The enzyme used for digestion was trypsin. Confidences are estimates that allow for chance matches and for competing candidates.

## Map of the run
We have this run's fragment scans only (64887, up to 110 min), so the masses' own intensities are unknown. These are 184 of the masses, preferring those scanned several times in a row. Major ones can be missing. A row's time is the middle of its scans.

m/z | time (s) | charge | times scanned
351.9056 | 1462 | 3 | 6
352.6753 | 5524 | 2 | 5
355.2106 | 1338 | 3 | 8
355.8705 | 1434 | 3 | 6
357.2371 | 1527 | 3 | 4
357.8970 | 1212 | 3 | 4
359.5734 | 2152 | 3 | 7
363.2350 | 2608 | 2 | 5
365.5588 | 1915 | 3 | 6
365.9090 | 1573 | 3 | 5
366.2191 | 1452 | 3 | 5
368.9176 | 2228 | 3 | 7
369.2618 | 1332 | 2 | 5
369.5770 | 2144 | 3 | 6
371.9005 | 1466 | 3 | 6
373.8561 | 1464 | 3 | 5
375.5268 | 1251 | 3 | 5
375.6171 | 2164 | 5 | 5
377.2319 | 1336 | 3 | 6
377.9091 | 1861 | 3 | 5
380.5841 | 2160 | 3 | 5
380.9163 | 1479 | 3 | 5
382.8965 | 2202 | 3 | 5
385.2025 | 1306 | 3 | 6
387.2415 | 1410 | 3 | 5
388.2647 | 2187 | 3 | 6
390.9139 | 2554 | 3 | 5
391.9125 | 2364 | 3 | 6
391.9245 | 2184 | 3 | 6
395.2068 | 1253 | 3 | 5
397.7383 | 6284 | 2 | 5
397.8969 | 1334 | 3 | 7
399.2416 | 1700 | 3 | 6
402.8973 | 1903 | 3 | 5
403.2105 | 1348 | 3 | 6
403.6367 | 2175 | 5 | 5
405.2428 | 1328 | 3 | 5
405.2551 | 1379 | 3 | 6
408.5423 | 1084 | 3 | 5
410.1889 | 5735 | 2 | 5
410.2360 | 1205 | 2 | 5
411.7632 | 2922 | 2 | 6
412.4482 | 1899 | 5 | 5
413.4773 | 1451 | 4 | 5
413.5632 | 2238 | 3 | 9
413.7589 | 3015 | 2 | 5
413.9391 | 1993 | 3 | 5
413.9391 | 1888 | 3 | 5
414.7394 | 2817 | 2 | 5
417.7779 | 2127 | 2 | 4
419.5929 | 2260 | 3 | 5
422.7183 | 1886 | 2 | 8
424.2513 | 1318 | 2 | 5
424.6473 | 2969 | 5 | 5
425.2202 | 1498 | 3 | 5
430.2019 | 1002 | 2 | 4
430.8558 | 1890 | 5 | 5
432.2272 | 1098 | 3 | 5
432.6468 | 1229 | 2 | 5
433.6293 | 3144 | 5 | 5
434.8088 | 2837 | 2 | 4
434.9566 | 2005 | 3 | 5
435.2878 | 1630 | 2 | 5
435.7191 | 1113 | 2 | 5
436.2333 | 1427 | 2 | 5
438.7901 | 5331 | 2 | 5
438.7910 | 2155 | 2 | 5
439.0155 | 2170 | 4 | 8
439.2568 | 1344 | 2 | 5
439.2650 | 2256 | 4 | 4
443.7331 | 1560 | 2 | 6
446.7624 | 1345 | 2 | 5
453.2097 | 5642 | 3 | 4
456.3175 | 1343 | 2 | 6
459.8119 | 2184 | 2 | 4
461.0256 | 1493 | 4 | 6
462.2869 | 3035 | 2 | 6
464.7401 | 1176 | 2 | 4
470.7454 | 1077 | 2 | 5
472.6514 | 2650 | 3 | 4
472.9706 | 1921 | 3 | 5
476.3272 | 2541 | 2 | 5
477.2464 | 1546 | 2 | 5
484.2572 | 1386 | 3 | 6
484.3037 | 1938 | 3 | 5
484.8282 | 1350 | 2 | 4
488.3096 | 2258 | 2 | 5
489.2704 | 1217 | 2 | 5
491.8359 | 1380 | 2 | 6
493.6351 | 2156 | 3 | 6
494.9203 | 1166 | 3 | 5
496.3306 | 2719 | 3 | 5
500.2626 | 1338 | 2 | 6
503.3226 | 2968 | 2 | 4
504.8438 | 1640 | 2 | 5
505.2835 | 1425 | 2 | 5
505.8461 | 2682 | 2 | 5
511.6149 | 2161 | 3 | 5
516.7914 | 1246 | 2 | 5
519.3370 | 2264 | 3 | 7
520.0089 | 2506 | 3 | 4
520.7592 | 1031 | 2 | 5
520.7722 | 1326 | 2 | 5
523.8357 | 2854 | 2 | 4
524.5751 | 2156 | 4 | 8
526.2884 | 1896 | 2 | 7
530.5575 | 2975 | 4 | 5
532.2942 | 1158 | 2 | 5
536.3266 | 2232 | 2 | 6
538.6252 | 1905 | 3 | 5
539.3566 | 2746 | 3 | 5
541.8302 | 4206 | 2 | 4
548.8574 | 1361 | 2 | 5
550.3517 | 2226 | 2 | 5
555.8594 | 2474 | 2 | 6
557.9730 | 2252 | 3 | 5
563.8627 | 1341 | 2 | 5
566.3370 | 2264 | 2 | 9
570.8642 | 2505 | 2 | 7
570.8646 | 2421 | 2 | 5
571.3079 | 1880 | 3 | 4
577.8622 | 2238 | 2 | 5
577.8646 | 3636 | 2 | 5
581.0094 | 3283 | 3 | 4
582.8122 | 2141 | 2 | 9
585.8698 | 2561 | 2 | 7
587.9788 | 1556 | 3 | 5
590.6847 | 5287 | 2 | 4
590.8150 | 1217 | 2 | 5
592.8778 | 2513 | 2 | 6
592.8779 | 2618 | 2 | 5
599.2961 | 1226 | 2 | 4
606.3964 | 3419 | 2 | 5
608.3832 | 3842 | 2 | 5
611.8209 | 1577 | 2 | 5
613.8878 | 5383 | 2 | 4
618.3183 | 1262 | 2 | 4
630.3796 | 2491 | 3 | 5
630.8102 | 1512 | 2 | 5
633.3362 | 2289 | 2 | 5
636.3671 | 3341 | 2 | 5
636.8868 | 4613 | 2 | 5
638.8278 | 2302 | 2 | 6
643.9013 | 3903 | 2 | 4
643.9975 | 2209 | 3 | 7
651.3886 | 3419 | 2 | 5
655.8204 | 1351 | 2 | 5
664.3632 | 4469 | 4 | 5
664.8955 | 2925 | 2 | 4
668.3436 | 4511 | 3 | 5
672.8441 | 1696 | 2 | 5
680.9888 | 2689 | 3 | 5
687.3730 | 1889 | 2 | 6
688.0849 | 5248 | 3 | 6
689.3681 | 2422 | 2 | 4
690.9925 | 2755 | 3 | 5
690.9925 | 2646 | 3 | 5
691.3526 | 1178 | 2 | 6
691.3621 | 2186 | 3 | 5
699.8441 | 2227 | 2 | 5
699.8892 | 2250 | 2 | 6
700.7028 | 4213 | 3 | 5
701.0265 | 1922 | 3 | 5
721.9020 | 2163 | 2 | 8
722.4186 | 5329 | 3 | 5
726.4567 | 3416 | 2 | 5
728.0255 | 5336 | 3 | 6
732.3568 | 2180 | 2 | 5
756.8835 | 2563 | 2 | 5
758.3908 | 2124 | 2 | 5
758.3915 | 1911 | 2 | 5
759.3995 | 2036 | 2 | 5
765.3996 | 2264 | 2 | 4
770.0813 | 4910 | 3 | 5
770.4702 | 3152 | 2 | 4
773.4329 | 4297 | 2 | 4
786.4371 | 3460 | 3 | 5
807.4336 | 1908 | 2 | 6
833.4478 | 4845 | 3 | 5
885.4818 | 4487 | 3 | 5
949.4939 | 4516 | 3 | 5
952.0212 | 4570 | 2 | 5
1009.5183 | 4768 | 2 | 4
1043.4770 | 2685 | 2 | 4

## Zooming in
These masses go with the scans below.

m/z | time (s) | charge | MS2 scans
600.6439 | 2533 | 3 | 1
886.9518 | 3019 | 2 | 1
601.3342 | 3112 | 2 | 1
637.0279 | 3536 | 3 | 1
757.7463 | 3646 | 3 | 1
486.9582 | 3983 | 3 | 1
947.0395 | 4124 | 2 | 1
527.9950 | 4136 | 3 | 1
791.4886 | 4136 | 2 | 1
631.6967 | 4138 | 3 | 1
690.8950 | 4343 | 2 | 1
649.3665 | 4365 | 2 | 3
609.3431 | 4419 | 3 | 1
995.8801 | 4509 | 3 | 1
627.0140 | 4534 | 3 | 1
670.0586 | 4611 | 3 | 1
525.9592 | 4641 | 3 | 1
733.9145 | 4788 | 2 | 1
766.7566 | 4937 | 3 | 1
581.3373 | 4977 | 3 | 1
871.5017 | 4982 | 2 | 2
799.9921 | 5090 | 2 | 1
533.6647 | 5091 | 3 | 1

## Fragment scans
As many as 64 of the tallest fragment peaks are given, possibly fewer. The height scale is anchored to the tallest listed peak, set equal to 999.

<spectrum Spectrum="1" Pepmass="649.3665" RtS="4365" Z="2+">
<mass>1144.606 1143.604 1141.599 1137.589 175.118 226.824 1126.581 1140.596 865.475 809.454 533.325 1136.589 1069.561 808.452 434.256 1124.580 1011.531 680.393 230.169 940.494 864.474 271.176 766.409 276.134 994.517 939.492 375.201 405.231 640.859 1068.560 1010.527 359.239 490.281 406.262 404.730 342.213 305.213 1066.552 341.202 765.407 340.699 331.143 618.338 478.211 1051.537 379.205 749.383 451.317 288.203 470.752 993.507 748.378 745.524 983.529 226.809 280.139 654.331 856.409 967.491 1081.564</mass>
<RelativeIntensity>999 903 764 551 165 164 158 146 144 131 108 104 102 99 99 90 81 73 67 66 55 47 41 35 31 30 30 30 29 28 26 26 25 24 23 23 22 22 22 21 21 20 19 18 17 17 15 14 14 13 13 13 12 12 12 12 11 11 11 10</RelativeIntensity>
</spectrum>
ID: [TMTpro]-EVFQMALR (secure)
Peak identities: 175.118 (y1); 271.176 (y2-NH3); 288.203 (y2); 305.213 (tag ion); 342.213 (y3-NH3); 359.239 (y3); 406.262 (a1); 434.256 (b1); 490.281 (y4); 533.325 (b2); 618.338 (y5); 680.393 (b3); 748.378 (y6-NH3); 765.407 (y6); 808.452 (b4); 864.474 (y7); 939.492 (b5); 993.507 (b6-NH3); 1010.527 (b6)

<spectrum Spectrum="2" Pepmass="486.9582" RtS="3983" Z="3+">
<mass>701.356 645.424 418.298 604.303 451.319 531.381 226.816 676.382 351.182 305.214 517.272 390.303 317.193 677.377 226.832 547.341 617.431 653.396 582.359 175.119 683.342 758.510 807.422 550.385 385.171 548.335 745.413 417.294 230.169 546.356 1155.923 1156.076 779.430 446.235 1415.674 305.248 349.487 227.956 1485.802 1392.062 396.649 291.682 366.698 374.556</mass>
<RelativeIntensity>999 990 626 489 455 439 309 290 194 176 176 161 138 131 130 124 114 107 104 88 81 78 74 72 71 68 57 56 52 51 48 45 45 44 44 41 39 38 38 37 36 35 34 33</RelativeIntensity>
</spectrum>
ID: [TMTpro]-IINIPSAEAAR (secure)
Peak identities: 175.119 (y1); 305.214 (tag ion); 317.193 (y3); 351.182 (y7++); 385.171 (internal-PSAE); 390.303 (a1); 418.298 (b1); 446.235 (y4); 517.272 (y5); 531.381 (b2); 604.303 (y6); 617.431 (a3); 645.424 (b3); 683.342 (y7-H2O); 701.356 (y7); 758.510 (b4)

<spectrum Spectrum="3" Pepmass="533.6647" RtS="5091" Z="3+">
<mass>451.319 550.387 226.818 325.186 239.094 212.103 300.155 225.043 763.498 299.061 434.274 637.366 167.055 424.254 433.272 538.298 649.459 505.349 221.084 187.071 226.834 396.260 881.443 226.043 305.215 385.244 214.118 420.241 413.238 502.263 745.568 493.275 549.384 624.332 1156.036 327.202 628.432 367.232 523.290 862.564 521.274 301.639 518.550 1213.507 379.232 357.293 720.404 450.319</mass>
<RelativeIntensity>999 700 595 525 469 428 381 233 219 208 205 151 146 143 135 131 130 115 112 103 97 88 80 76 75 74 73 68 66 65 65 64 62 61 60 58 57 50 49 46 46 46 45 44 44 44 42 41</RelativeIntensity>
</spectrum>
ID: ADLIPNLVNVVK[TMTpro] (secure)
Peak identities: 187.071 (b2); 300.155 (b3); 305.215 (tag ion); 325.186 (internal-IPN); 327.202 (internal-NLV); 385.244 (a4); 413.238 (b4); 424.254 (internal-PNLV); 451.319 (y1); 538.298 (internal-PNLVN); 550.387 (y2); 624.332 (b6); 637.366 (internal-PNLVNV); 649.459 (y3); 763.498 (y4); 862.564 (y5)

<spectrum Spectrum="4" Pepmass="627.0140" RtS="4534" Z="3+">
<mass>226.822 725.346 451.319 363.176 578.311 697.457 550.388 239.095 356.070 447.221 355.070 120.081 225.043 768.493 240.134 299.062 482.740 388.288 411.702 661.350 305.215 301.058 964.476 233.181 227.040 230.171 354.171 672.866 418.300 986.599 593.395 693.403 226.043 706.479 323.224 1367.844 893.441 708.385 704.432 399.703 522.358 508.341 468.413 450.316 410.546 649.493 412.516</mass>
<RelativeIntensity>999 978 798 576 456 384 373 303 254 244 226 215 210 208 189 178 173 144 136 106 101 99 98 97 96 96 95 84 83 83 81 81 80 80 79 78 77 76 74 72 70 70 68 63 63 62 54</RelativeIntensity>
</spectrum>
ID: [TMTpro]-DSAM[Oxidation]PAAFAFVK[TMTpro] (secure)
Peak identities: 120.081 (F immonium); 240.134 (internal-PAA); 305.215 (tag ion); 451.319 (y1); 550.388 (y2); 578.311 (b3); 661.350 (b4-CH4SO); 697.457 (y3); 725.346 (b4); 768.493 (y4); 893.441 (b6); 964.476 (b7); 986.599 (y6)

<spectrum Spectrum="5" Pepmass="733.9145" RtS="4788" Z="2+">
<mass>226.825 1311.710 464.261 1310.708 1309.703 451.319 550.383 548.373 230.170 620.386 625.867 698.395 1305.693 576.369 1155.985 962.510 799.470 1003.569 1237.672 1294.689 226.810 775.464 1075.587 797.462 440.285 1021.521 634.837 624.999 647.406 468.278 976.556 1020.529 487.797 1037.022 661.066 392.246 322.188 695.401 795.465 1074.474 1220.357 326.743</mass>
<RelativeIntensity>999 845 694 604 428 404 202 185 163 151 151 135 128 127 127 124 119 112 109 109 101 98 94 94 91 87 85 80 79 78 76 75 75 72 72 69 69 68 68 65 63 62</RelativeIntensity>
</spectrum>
ID: [TMTpro]-SLAAQLDAAFR (secure)
Peak identities: 322.188 (y2); 392.246 (b1); 464.261 (y4); 548.373 (a3); 576.369 (b3); 647.406 (b4); 775.464 (b5); 962.510 (y9); 1003.569 (b7); 1075.587 (y10)

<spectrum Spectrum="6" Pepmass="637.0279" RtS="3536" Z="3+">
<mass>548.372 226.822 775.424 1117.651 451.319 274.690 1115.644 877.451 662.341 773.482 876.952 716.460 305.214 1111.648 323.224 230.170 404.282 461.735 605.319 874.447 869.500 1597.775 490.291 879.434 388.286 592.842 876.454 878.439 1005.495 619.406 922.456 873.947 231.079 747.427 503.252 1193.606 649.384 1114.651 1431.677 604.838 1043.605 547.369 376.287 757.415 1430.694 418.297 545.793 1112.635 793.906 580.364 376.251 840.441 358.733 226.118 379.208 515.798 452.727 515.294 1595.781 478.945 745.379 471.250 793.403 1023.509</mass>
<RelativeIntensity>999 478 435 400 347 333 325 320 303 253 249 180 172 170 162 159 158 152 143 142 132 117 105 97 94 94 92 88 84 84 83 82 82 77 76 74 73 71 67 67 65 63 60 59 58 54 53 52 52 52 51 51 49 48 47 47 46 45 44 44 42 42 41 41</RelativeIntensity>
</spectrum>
ID: [TMTpro]-ANN[Deamidated]GLM[Oxidation]TLGPAPK[TMTpro] (secure)
Peak identities: 226.118 (internal-GPA); 274.690 (y2++); 305.214 (tag ion); 358.733 (y4++); 376.251 (b1); 451.319 (y1); 490.291 (b2); 548.372 (y2); 605.319 (b3); 619.406 (y3); 662.341 (b4); 716.460 (y4); 747.427 (a5); 757.415 (b5-H2O); 773.482 (y5); 775.424 (b5); 922.456 (b6); 1005.495 (b7-H2O); 1023.509 (b7); 1193.606 (b9)

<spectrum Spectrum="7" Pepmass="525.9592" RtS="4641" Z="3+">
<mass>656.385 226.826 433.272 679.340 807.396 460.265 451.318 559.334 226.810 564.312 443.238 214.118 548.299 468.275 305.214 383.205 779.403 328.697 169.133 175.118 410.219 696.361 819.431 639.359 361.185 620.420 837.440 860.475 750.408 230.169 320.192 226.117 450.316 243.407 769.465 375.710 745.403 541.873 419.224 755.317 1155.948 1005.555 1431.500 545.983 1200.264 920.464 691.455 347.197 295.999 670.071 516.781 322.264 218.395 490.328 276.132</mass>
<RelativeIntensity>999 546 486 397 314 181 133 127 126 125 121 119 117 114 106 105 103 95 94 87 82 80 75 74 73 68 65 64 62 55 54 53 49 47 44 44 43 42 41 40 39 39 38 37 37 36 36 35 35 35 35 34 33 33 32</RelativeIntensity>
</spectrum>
ID: [TMTpro]-QMDQLPVWVR (secure)
Peak identities: 175.118 (y1); 305.214 (tag ion); 328.697 (y5++); 383.205 (internal-PVW); 433.272 (b1); 443.238 (y3-NH3); 460.265 (y3); 559.334 (y4); 564.312 (b2); 639.359 (y5-NH3); 656.385 (y5); 679.340 (b3); 769.465 (y6); 779.403 (a4); 807.396 (b4)

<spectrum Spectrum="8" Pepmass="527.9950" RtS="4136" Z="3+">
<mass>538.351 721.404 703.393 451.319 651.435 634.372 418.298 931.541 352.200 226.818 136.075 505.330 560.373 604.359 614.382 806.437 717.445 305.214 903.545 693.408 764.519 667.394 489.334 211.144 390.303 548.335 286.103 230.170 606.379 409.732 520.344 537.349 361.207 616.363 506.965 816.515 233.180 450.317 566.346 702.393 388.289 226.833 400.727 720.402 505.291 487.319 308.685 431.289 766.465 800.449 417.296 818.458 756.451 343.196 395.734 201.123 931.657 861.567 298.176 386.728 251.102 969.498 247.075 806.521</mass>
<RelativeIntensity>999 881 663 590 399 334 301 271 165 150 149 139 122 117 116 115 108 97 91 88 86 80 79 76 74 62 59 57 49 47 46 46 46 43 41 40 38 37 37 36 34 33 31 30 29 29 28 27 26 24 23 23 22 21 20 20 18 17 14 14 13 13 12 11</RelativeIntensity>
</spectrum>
ID: [TMTpro]-ISESPLLSK[TMTpro] (secure)
Peak identities: 201.123 (internal-LS); 211.144 (internal-PL); 298.176 (internal-SPL); 305.214 (tag ion); 390.303 (a1); 418.298 (b1); 431.289 (y5++); 451.319 (y1); 487.319 (b2-H2O); 505.330 (b2); 520.344 (y2-H2O); 538.351 (y2); 606.379 (a3); 616.363 (b3-H2O); 634.372 (b3); 651.435 (y3); 693.408 (a4); 703.393 (b4-H2O); 721.404 (b4); 764.519 (y4); 800.449 (b5-H2O); 818.458 (b5); 861.567 (y5); 903.545 (a6); 931.541 (b6)

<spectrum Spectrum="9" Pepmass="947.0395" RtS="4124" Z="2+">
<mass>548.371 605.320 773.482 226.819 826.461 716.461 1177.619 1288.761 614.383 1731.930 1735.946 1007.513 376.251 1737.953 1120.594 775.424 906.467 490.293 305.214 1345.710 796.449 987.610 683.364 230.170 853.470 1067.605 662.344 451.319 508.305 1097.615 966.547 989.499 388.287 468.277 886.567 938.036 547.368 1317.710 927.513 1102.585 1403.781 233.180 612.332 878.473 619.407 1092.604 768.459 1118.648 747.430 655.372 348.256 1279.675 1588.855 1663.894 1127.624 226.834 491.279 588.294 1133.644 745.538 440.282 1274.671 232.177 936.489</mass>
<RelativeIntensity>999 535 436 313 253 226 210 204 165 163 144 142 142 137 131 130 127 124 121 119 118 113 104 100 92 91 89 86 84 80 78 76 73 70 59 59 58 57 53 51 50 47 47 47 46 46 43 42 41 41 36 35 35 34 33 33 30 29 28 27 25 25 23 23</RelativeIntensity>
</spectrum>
Relative to scan 6, this peptide measures about 16.00 Da lighter. Recurring here: that scan's b3, b4, b5, y1, y2, y3, y4 and y5. Shifted by that mass: scan 6's b6 to 906.467, b7 to 1007.513, b9 to 1177.619.
ID: [TMTpro]-ANN[Deamidated]GLMTLGPAPK[TMTpro] (secure)
Peak identities: 305.214 (tag ion); 348.256 (a1); 376.251 (b1); 451.319 (y1); 490.293 (b2); 548.371 (y2); 588.294 (b3-NH3); 605.320 (b3); 619.407 (y3); 662.344 (b4); 716.461 (y4); 747.430 (a5); 773.482 (y5); 775.424 (b5); 878.473 (a6); 886.567 (y6); 906.467 (b6); 938.036 (precursor-H2O++); 987.610 (y7); 989.499 (b7-H2O); 1007.513 (b7); 1092.604 (a8); 1102.585 (b8-H2O); 1118.648 (y8); 1120.594 (b8); 1177.619 (b9); 1274.671 (b10); 1288.761 (y10); 1317.710 (a11); 1345.710 (b11); 1403.781 (y11)

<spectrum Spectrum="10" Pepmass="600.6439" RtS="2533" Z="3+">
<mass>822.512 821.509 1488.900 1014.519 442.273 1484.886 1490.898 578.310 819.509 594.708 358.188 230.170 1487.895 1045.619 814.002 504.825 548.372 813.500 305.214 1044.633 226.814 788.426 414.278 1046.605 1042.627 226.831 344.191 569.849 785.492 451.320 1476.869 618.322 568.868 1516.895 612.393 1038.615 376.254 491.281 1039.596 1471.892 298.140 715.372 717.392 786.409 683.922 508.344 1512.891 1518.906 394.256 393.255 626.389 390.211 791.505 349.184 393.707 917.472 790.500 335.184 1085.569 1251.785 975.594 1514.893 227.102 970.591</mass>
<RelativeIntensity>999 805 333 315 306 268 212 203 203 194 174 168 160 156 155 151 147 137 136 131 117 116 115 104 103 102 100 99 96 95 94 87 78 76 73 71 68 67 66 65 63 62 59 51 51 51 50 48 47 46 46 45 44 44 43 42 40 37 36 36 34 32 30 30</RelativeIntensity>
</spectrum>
ID: [TMTpro]-AN[Deamidated]SHAPEAVVEGASR (secure)
Peak identities: 305.214 (tag ion); 349.184 (b4-H2O++); 358.188 (b4++); 376.254 (b1); 390.211 (y4); 393.707 (b5++); 491.281 (b2); 578.310 (b3); 618.322 (y6); 715.372 (b4); 717.392 (y7); 786.409 (b5); 788.426 (y8); 917.472 (y9); 1014.519 (y10); 1085.569 (y11)

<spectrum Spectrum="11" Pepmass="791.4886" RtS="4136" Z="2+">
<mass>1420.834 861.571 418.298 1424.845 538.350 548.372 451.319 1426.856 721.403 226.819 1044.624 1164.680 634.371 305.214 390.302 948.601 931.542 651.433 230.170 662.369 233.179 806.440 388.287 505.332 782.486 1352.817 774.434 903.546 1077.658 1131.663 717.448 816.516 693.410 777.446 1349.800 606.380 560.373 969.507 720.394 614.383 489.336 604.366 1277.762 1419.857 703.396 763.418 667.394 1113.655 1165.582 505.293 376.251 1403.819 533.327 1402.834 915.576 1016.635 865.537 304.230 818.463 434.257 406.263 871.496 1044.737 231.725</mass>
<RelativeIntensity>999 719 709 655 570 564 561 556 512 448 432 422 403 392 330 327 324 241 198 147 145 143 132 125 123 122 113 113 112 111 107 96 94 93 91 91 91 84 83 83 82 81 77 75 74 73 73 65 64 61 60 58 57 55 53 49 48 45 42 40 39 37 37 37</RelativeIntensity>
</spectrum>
The same neutral mass as scan 8, at another charge and at about the same time. Recurring here: scan 8's b3, b4, b5, b6, y1, y2, y3 and y5.
ID: [TMTpro]-ISESPLLSK[TMTpro] (secure)
Peak identities: 305.214 (tag ion); 390.302 (a1); 418.298 (b1); 451.319 (y1); 505.332 (b2); 538.350 (y2); 606.380 (a3); 634.371 (b3); 651.433 (y3); 693.410 (a4); 703.396 (b4-H2O); 721.403 (b4); 782.486 (precursor-H2O++); 818.463 (b5); 861.571 (y5); 903.546 (a6); 931.542 (b6); 948.601 (y6); 1016.635 (a7); 1044.624 (b7); 1077.658 (y7); 1113.655 (b8-H2O); 1131.663 (b8); 1164.680 (y8)

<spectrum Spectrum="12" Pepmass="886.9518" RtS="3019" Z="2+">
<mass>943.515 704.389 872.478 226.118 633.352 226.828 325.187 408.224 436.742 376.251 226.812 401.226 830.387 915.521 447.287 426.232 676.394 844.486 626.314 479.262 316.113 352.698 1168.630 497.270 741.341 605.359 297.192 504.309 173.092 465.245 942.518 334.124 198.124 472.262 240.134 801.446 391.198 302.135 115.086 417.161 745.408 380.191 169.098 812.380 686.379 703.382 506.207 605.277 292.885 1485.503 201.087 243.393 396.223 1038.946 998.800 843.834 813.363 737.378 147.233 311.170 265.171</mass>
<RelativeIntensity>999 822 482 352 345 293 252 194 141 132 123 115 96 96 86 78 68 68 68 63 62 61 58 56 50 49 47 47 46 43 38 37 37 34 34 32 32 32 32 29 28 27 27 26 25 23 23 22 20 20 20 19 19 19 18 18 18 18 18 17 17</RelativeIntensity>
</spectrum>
ID: [TMTpro]-AAGEAPAAPQVTAEDA (secure)
Peak identities: 169.098 (internal-AP); 173.092 (internal-TA); 198.124 (internal-PQ-CO); 201.087 (internal-EA); 226.118 (internal-PQ); 240.134 (internal-APA); 302.135 (internal-TAE); 311.170 (internal-APAA); 316.113 (y3-H2O); 325.187 (internal-PQV); 334.124 (y3); 376.251 (b1); 396.223 (internal-APQV); 417.161 (internal-TAED); 426.232 (internal-PQVT); 447.287 (b2); 465.245 (internal-PAAPQ); 497.270 (internal-PQVTA); 504.309 (b3); 506.207 (y5); 605.277 (y6); 605.359 (a4); 626.314 (internal-PQVTAE); 633.352 (b4); 676.394 (a5); 686.379 (b5-H2O); 704.389 (b5); 801.446 (b6); 812.380 (y8-H2O); 813.363 (y8-NH3); 830.387 (y8); 844.486 (a7); 872.478 (b7); 915.521 (a8); 943.515 (b8); 1168.630 (b10)

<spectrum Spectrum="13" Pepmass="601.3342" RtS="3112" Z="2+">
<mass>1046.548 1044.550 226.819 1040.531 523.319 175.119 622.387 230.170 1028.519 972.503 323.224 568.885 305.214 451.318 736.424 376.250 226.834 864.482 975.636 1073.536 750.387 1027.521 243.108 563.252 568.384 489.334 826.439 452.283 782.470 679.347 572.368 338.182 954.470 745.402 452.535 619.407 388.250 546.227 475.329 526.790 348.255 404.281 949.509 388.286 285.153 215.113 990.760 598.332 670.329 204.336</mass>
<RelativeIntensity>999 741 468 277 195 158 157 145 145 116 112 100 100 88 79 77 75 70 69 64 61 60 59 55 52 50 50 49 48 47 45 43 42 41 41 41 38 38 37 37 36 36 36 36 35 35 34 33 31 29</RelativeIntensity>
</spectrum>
ID: [TMTpro]-FAVNQYR (secure)
Peak identities: 175.119 (y1); 305.214 (tag ion); 338.182 (y2); 452.283 (b1); 523.319 (b2); 563.252 (y4-NH3); 622.387 (b3); 679.347 (y5); 736.424 (b4); 750.387 (y6); 864.482 (b5)

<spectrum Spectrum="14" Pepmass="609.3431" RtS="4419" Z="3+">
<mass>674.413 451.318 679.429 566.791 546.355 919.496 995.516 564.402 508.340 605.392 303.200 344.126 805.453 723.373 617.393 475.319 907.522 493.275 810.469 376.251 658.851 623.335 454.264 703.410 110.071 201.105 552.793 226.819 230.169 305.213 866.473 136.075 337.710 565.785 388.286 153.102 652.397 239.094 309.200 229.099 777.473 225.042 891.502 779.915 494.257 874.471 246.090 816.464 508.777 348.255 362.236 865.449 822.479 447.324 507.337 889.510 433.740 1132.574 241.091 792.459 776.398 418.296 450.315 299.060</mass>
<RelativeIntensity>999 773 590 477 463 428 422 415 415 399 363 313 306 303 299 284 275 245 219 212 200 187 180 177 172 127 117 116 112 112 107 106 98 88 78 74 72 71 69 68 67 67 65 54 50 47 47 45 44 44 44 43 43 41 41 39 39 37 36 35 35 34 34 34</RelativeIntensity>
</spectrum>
ID: [TMTpro]-AVAAGMNPMDLK[TMTpro] (secure)
Peak identities: 201.105 (internal-PM-CO); 229.099 (internal-PM); 246.090 (internal-MN); 305.213 (tag ion); 344.126 (internal-PMD); 348.255 (a1); 376.251 (b1); 447.324 (a2); 451.318 (y1); 454.264 (y5++); 475.319 (b2); 546.355 (b3); 564.402 (y2); 617.393 (b4); 674.413 (b5); 679.429 (y3); 792.459 (y4-H2O); 805.453 (b6); 810.469 (y4); 889.510 (y5-H2O); 891.502 (a7); 907.522 (y5); 919.496 (b7)
Likely also present: [TMTpro]-GMPLYEHIAELNGTPGK[TMTpro] (4+), giving 493.275 (b2); 508.340 (y2); 605.392 (y3); 703.410 (b4); 866.473 (b5); 995.516 (b6); 1132.574 (b7)

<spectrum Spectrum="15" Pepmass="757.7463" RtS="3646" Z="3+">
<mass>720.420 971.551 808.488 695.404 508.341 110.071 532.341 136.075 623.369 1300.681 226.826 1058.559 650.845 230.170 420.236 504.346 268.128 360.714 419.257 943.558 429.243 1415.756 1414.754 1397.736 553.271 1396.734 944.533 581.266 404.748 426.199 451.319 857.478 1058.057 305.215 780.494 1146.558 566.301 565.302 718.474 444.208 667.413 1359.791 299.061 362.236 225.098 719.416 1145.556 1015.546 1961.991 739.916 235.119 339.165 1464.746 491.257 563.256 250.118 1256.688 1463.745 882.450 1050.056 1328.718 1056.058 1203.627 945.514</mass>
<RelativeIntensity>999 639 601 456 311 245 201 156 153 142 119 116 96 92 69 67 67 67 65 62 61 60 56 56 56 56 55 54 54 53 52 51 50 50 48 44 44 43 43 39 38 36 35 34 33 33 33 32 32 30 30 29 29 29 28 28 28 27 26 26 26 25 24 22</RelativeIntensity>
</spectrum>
ID: [TMTpro]-GGIYLYPSTASHPDGK[TMTpro] (secure)
Peak identities: 110.071 (H immonium); 136.075 (Y immonium); 225.098 (internal-SH); 235.119 (internal-HP); 305.215 (tag ion); 360.714 (y4++); 362.236 (b1); 419.257 (b2); 420.236 (y5-H2O++); 429.243 (y5++); 444.208 (internal-PSTAS); 451.319 (y1); 504.346 (a3); 508.341 (y2); 532.341 (b3); 581.266 (internal-PSTASH); 623.369 (y3); 650.845 (y10++); 667.413 (a4); 695.404 (b4); 720.420 (y4); 780.494 (a5); 808.488 (b5); 857.478 (y5); 882.450 (b14++); 943.558 (a6); 971.551 (b6); 1015.546 (y7); 1203.627 (y9); 1256.688 (b9); 1300.681 (y10); 1396.734 (b11-H2O); 1397.736 (b11-H2O isotope); 1414.754 (b11); 1415.756 (b11 isotope); 1463.745 (y11); 1464.746 (y11 isotope)

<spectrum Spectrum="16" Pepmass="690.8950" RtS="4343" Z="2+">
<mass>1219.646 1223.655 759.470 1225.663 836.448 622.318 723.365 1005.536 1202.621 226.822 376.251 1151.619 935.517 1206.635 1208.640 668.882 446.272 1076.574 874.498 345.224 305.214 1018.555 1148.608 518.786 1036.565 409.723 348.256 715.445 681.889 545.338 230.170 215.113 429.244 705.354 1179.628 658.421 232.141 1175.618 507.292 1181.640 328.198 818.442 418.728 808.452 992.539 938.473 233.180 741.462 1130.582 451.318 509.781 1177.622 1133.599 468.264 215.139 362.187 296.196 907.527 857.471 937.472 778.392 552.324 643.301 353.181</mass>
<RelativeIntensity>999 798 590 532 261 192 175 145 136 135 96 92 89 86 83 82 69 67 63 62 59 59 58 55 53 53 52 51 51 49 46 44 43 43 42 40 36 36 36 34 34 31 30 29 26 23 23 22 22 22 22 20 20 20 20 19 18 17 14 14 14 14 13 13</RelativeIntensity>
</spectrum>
ID: [TMTpro]-AMDTLVTLGR (secure)
Peak identities: 215.113 (y2-NH3); 232.141 (y2); 305.214 (tag ion); 328.198 (y3-NH3); 345.224 (y3); 348.256 (a1); 376.251 (b1); 429.244 (y4-NH3); 446.272 (y4); 507.292 (b2); 545.338 (y5); 622.318 (b3); 658.421 (y6); 681.889 (precursor-H2O++); 705.354 (b4-H2O); 723.365 (b4); 741.462 (y7-H2O); 759.470 (y7); 808.452 (a5); 818.442 (b5-H2O); 836.448 (b5); 857.471 (y8-NH3); 874.498 (y8); 907.527 (a6); 935.517 (b6); 1005.536 (y9); 1018.555 (b7-H2O); 1036.565 (b7)

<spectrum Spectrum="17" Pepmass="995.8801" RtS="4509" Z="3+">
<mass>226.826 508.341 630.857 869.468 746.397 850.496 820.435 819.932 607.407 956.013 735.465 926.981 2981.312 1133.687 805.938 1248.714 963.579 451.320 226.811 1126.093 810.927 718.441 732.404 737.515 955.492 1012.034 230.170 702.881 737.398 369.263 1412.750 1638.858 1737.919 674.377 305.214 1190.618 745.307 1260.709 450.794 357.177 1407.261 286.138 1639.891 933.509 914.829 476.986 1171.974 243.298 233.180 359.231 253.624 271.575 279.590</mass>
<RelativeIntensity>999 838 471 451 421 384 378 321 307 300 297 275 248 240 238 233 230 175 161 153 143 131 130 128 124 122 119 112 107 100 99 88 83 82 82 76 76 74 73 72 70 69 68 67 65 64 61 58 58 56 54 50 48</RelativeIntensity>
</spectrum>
ID: [TMTpro]-K[TMTpro]YGTSDSGSFVN[Deamidated]GLLDQVGK[TMTpro] (secure)
Peak identities: 286.138 (internal-N[Deamidated]GL); 305.214 (tag ion); 357.177 (internal-LDQ); 369.263 (b1++); 450.794 (b2++); 451.320 (y1); 508.341 (y2); 607.407 (y3); 630.857 (b6++); 674.377 (b7++); 702.881 (b8++); 718.441 (y4-NH3); 735.465 (y4); 737.398 (b9-H2O++); 737.515 (b1); 746.397 (b9++); 810.927 (b10-H2O++); 819.932 (b10++); 820.435 (b10++ isotope); 850.496 (y5); 869.468 (b11++); 926.981 (b12++); 955.492 (b13++); 963.579 (y6); 1012.034 (b14++); 1126.093 (b16++); 1133.687 (y8); 1248.714 (y9); 1260.709 (b6); 1638.858 (b10); 1737.919 (b11)

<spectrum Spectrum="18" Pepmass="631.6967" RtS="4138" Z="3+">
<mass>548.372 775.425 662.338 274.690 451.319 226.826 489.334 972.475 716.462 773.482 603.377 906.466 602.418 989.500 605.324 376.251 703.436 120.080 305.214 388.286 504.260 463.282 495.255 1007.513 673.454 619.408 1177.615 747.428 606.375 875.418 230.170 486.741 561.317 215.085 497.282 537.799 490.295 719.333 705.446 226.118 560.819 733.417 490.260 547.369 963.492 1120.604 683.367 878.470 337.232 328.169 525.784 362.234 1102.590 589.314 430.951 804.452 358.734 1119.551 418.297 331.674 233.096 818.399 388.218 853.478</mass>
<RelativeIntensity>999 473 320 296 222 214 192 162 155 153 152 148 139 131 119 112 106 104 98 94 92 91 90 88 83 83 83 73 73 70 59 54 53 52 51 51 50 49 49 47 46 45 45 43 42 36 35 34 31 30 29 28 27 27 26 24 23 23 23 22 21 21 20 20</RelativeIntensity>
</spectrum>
Same neutral mass as scan 9, in a different charge state and at about the same time. Recurring here: that scan's b7, b8, b9, y1, y2, y3, y4 and y5.
ID: [TMTpro]-ANN[Deamidated]GLMTLGPAPK[TMTpro] (secure)
Peak identities: 215.085 (internal-MT-H2O); 226.118 (internal-GPA); 233.096 (internal-MT); 274.690 (y2++); 305.214 (tag ion); 358.734 (y4++); 376.251 (b1); 451.319 (y1); 490.295 (b2); 548.372 (y2); 605.324 (b3); 619.408 (y3); 662.338 (b4); 716.462 (y4); 747.428 (a5); 773.482 (y5); 775.425 (b5); 878.470 (a6); 906.466 (b6); 989.500 (b7-H2O); 1007.513 (b7); 1102.590 (b8-H2O); 1120.604 (b8); 1177.615 (b9)

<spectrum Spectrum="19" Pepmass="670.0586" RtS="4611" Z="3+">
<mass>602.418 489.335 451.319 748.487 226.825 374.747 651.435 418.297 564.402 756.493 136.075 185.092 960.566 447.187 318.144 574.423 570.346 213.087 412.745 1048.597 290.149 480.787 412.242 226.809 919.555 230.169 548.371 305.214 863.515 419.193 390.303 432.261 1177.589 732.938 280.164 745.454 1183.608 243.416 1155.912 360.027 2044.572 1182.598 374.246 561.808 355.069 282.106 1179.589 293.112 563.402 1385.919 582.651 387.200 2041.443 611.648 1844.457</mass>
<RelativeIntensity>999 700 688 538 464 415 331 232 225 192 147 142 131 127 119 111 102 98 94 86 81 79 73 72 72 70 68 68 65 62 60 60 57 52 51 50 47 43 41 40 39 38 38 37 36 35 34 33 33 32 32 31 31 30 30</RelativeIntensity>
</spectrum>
ID: [TMTpro]-IAIPGYEPDPSIK[TMTpro] (secure)
Peak identities: 136.075 (Y immonium); 185.092 (internal-PS); 213.087 (internal-PD); 293.112 (internal-YE); 305.214 (tag ion); 318.144 (internal-PGY); 374.747 (y4++); 390.303 (a1); 418.297 (b1); 432.261 (y5++); 447.187 (internal-PGYE); 451.319 (y1); 480.787 (y6++); 489.335 (b2); 564.402 (y2); 574.423 (a3); 602.418 (b3); 651.435 (y3); 748.487 (y4); 756.493 (b5); 863.515 (y5); 919.555 (b6); 960.566 (y6); 1048.597 (b7)

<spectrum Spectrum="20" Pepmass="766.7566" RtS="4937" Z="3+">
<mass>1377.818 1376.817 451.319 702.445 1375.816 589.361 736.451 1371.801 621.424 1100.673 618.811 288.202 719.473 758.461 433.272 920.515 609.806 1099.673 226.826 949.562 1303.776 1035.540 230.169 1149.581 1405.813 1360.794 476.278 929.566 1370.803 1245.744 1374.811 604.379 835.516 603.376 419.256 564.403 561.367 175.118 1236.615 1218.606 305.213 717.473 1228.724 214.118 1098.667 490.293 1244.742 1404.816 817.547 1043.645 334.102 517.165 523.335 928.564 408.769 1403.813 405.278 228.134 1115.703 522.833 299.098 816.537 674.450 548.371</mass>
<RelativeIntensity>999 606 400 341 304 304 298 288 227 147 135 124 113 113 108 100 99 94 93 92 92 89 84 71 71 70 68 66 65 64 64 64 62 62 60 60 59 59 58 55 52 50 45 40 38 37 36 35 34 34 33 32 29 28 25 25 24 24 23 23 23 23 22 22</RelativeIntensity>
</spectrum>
ID: [TMTpro]-NGLLW[Dioxidation]DNSLNVDGIK[TMTpro] (probable)
Peak identities: 305.213 (tag ion); 419.256 (b1); 451.319 (y1); 476.278 (b2); 561.367 (a3); 564.403 (y2); 589.361 (b3); 621.424 (y3); 674.450 (a4); 702.445 (b4); 736.451 (y4); 835.516 (y5); 920.515 (b5); 949.562 (y6); 1035.540 (b6); 1149.581 (b7); 1218.606 (b8-H2O); 1236.615 (b8)

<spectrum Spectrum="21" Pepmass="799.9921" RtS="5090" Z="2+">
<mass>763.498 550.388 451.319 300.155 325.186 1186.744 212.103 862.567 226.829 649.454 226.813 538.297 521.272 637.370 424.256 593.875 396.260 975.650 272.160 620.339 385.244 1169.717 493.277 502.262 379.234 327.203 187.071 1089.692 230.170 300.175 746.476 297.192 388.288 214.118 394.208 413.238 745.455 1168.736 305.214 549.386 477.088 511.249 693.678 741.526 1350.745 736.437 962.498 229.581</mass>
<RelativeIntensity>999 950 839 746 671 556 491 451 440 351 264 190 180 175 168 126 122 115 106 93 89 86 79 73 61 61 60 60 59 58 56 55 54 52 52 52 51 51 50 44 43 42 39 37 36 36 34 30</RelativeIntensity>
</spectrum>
Same neutral mass as scan 3, at another charge and at about the same time. Shared peaks include that scan's b2, b3, b4, y1, y2, y3, y4 and y5.
ID: ADLIPNLVNVVK[TMTpro] (secure)
Peak identities: 187.071 (b2); 212.103 (internal-PN); 214.118 (internal-VN); 272.160 (a3); 300.155 (b3); 305.214 (tag ion); 325.186 (internal-IPN); 327.203 (internal-NLV); 385.244 (a4); 413.238 (b4); 424.256 (internal-PNLV); 451.319 (y1); 538.297 (internal-PNLVN); 550.388 (y2); 593.875 (y8++); 637.370 (internal-PNLVNV); 649.454 (y3); 746.476 (y4-NH3); 763.498 (y4); 862.567 (y5); 975.650 (y6); 1089.692 (y7); 1169.717 (y8-NH3); 1186.744 (y8)

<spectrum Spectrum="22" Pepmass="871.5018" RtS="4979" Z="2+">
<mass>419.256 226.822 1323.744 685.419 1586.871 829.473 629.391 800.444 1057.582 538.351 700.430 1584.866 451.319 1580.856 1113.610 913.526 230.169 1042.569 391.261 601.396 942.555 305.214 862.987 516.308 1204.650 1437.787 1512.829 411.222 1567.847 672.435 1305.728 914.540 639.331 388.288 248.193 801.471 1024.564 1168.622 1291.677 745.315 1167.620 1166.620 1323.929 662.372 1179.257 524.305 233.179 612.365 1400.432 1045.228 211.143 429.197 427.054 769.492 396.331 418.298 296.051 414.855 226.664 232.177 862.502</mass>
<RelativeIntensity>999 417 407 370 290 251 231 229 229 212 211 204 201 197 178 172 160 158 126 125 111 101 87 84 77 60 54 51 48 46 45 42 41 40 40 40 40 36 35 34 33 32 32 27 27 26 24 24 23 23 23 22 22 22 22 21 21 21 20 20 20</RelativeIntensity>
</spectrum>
ID: [TMTpro]-NPLAELDFSK[TMTpro] (secure)
Peak identities: 211.143 (internal-PL); 305.214 (tag ion); 391.261 (a1); 411.222 (internal-PLAE); 419.256 (b1); 429.197 (internal-AELD); 451.319 (y1); 516.308 (b2); 524.305 (internal-PLAEL); 538.351 (y2); 601.396 (a3); 612.365 (b3-NH3); 629.391 (b3); 639.331 (internal-PLAELD); 662.372 (y9++); 672.435 (a4); 685.419 (y3); 700.430 (b4); 800.444 (y4); 829.473 (b5); 862.502 (precursor-H2O++); 862.987 (precursor-NH3++); 913.526 (y5); 942.555 (b6); 1024.564 (y6-H2O); 1042.569 (y6); 1057.582 (b7); 1113.610 (y7); 1204.650 (b8); 1291.677 (b9); 1305.728 (y9-H2O); 1323.744 (y9)

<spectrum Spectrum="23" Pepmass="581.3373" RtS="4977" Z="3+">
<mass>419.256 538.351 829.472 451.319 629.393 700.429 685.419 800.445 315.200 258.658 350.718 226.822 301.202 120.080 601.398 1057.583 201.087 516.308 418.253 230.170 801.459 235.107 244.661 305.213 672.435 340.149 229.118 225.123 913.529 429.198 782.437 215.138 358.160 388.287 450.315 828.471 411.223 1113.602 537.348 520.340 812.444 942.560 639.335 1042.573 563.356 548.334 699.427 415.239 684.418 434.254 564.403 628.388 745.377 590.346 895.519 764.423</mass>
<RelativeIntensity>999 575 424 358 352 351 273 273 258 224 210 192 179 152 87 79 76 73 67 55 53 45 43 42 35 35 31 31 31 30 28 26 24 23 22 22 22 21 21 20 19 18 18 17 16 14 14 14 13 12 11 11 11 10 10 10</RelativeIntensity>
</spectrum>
Same neutral mass as scan 22, at another charge and at about the same time. The peaks in common include scan 22's b7, y1, y2, y3, y4, y5, y6 and y7.
ID: [TMTpro]-NPLAELDFSK[TMTpro] (secure)
Peak identities: 120.080 (F immonium); 201.087 (internal-AE); 229.118 (internal-LD); 235.107 (internal-FS); 305.213 (tag ion); 340.149 (internal-ELD-H2O); 358.160 (internal-ELD); 411.223 (internal-PLAE); 419.256 (b1); 429.198 (internal-AELD); 451.319 (y1); 516.308 (b2); 520.340 (y2-H2O); 538.351 (y2); 601.398 (a3); 629.393 (b3); 639.335 (internal-PLAELD); 672.435 (a4); 685.419 (y3); 700.429 (b4); 782.437 (y4-H2O); 800.445 (y4); 812.444 (b5-NH3); 829.472 (b5); 895.519 (y5-H2O); 913.529 (y5); 942.560 (b6); 1042.573 (y6); 1057.583 (b7); 1113.602 (y7)

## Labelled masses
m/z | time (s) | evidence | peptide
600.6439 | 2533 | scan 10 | [TMTpro]-AN[Deamidated]SHAPEAVVEGASR
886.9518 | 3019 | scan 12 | [TMTpro]-AAGEAPAAPQVTAEDA
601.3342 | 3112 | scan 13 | [TMTpro]-FAVNQYR
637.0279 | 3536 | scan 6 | [TMTpro]-ANN[Deamidated]GLM[Oxidation]TLGPAPK[TMTpro]
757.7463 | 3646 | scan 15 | [TMTpro]-GGIYLYPSTASHPDGK[TMTpro]
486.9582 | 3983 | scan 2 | [TMTpro]-IINIPSAEAAR
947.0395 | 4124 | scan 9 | [TMTpro]-ANN[Deamidated]GLMTLGPAPK[TMTpro]
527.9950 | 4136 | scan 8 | [TMTpro]-ISESPLLSK[TMTpro]
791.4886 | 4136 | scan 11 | [TMTpro]-ISESPLLSK[TMTpro]
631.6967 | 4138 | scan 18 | [TMTpro]-ANN[Deamidated]GLMTLGPAPK[TMTpro]
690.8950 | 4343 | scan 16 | [TMTpro]-AMDTLVTLGR
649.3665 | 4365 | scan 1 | [TMTpro]-EVFQMALR
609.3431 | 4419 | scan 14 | [TMTpro]-AVAAGMNPMDLK[TMTpro]
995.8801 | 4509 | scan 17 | [TMTpro]-K[TMTpro]YGTSDSGSFVN[Deamidated]GLLDQVGK[TMTpro]
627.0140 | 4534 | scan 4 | [TMTpro]-DSAM[Oxidation]PAAFAFVK[TMTpro]
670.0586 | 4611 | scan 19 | [TMTpro]-IAIPGYEPDPSIK[TMTpro]
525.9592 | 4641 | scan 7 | [TMTpro]-QMDQLPVWVR
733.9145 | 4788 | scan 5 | [TMTpro]-SLAAQLDAAFR
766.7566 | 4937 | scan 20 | [TMTpro]-NGLLW[Dioxidation]DNSLNVDGIK[TMTpro]
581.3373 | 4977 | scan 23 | [TMTpro]-NPLAELDFSK[TMTpro]
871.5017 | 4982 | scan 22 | [TMTpro]-NPLAELDFSK[TMTpro]
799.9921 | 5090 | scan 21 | ADLIPNLVNVVK[TMTpro]
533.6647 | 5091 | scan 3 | ADLIPNLVNVVK[TMTpro]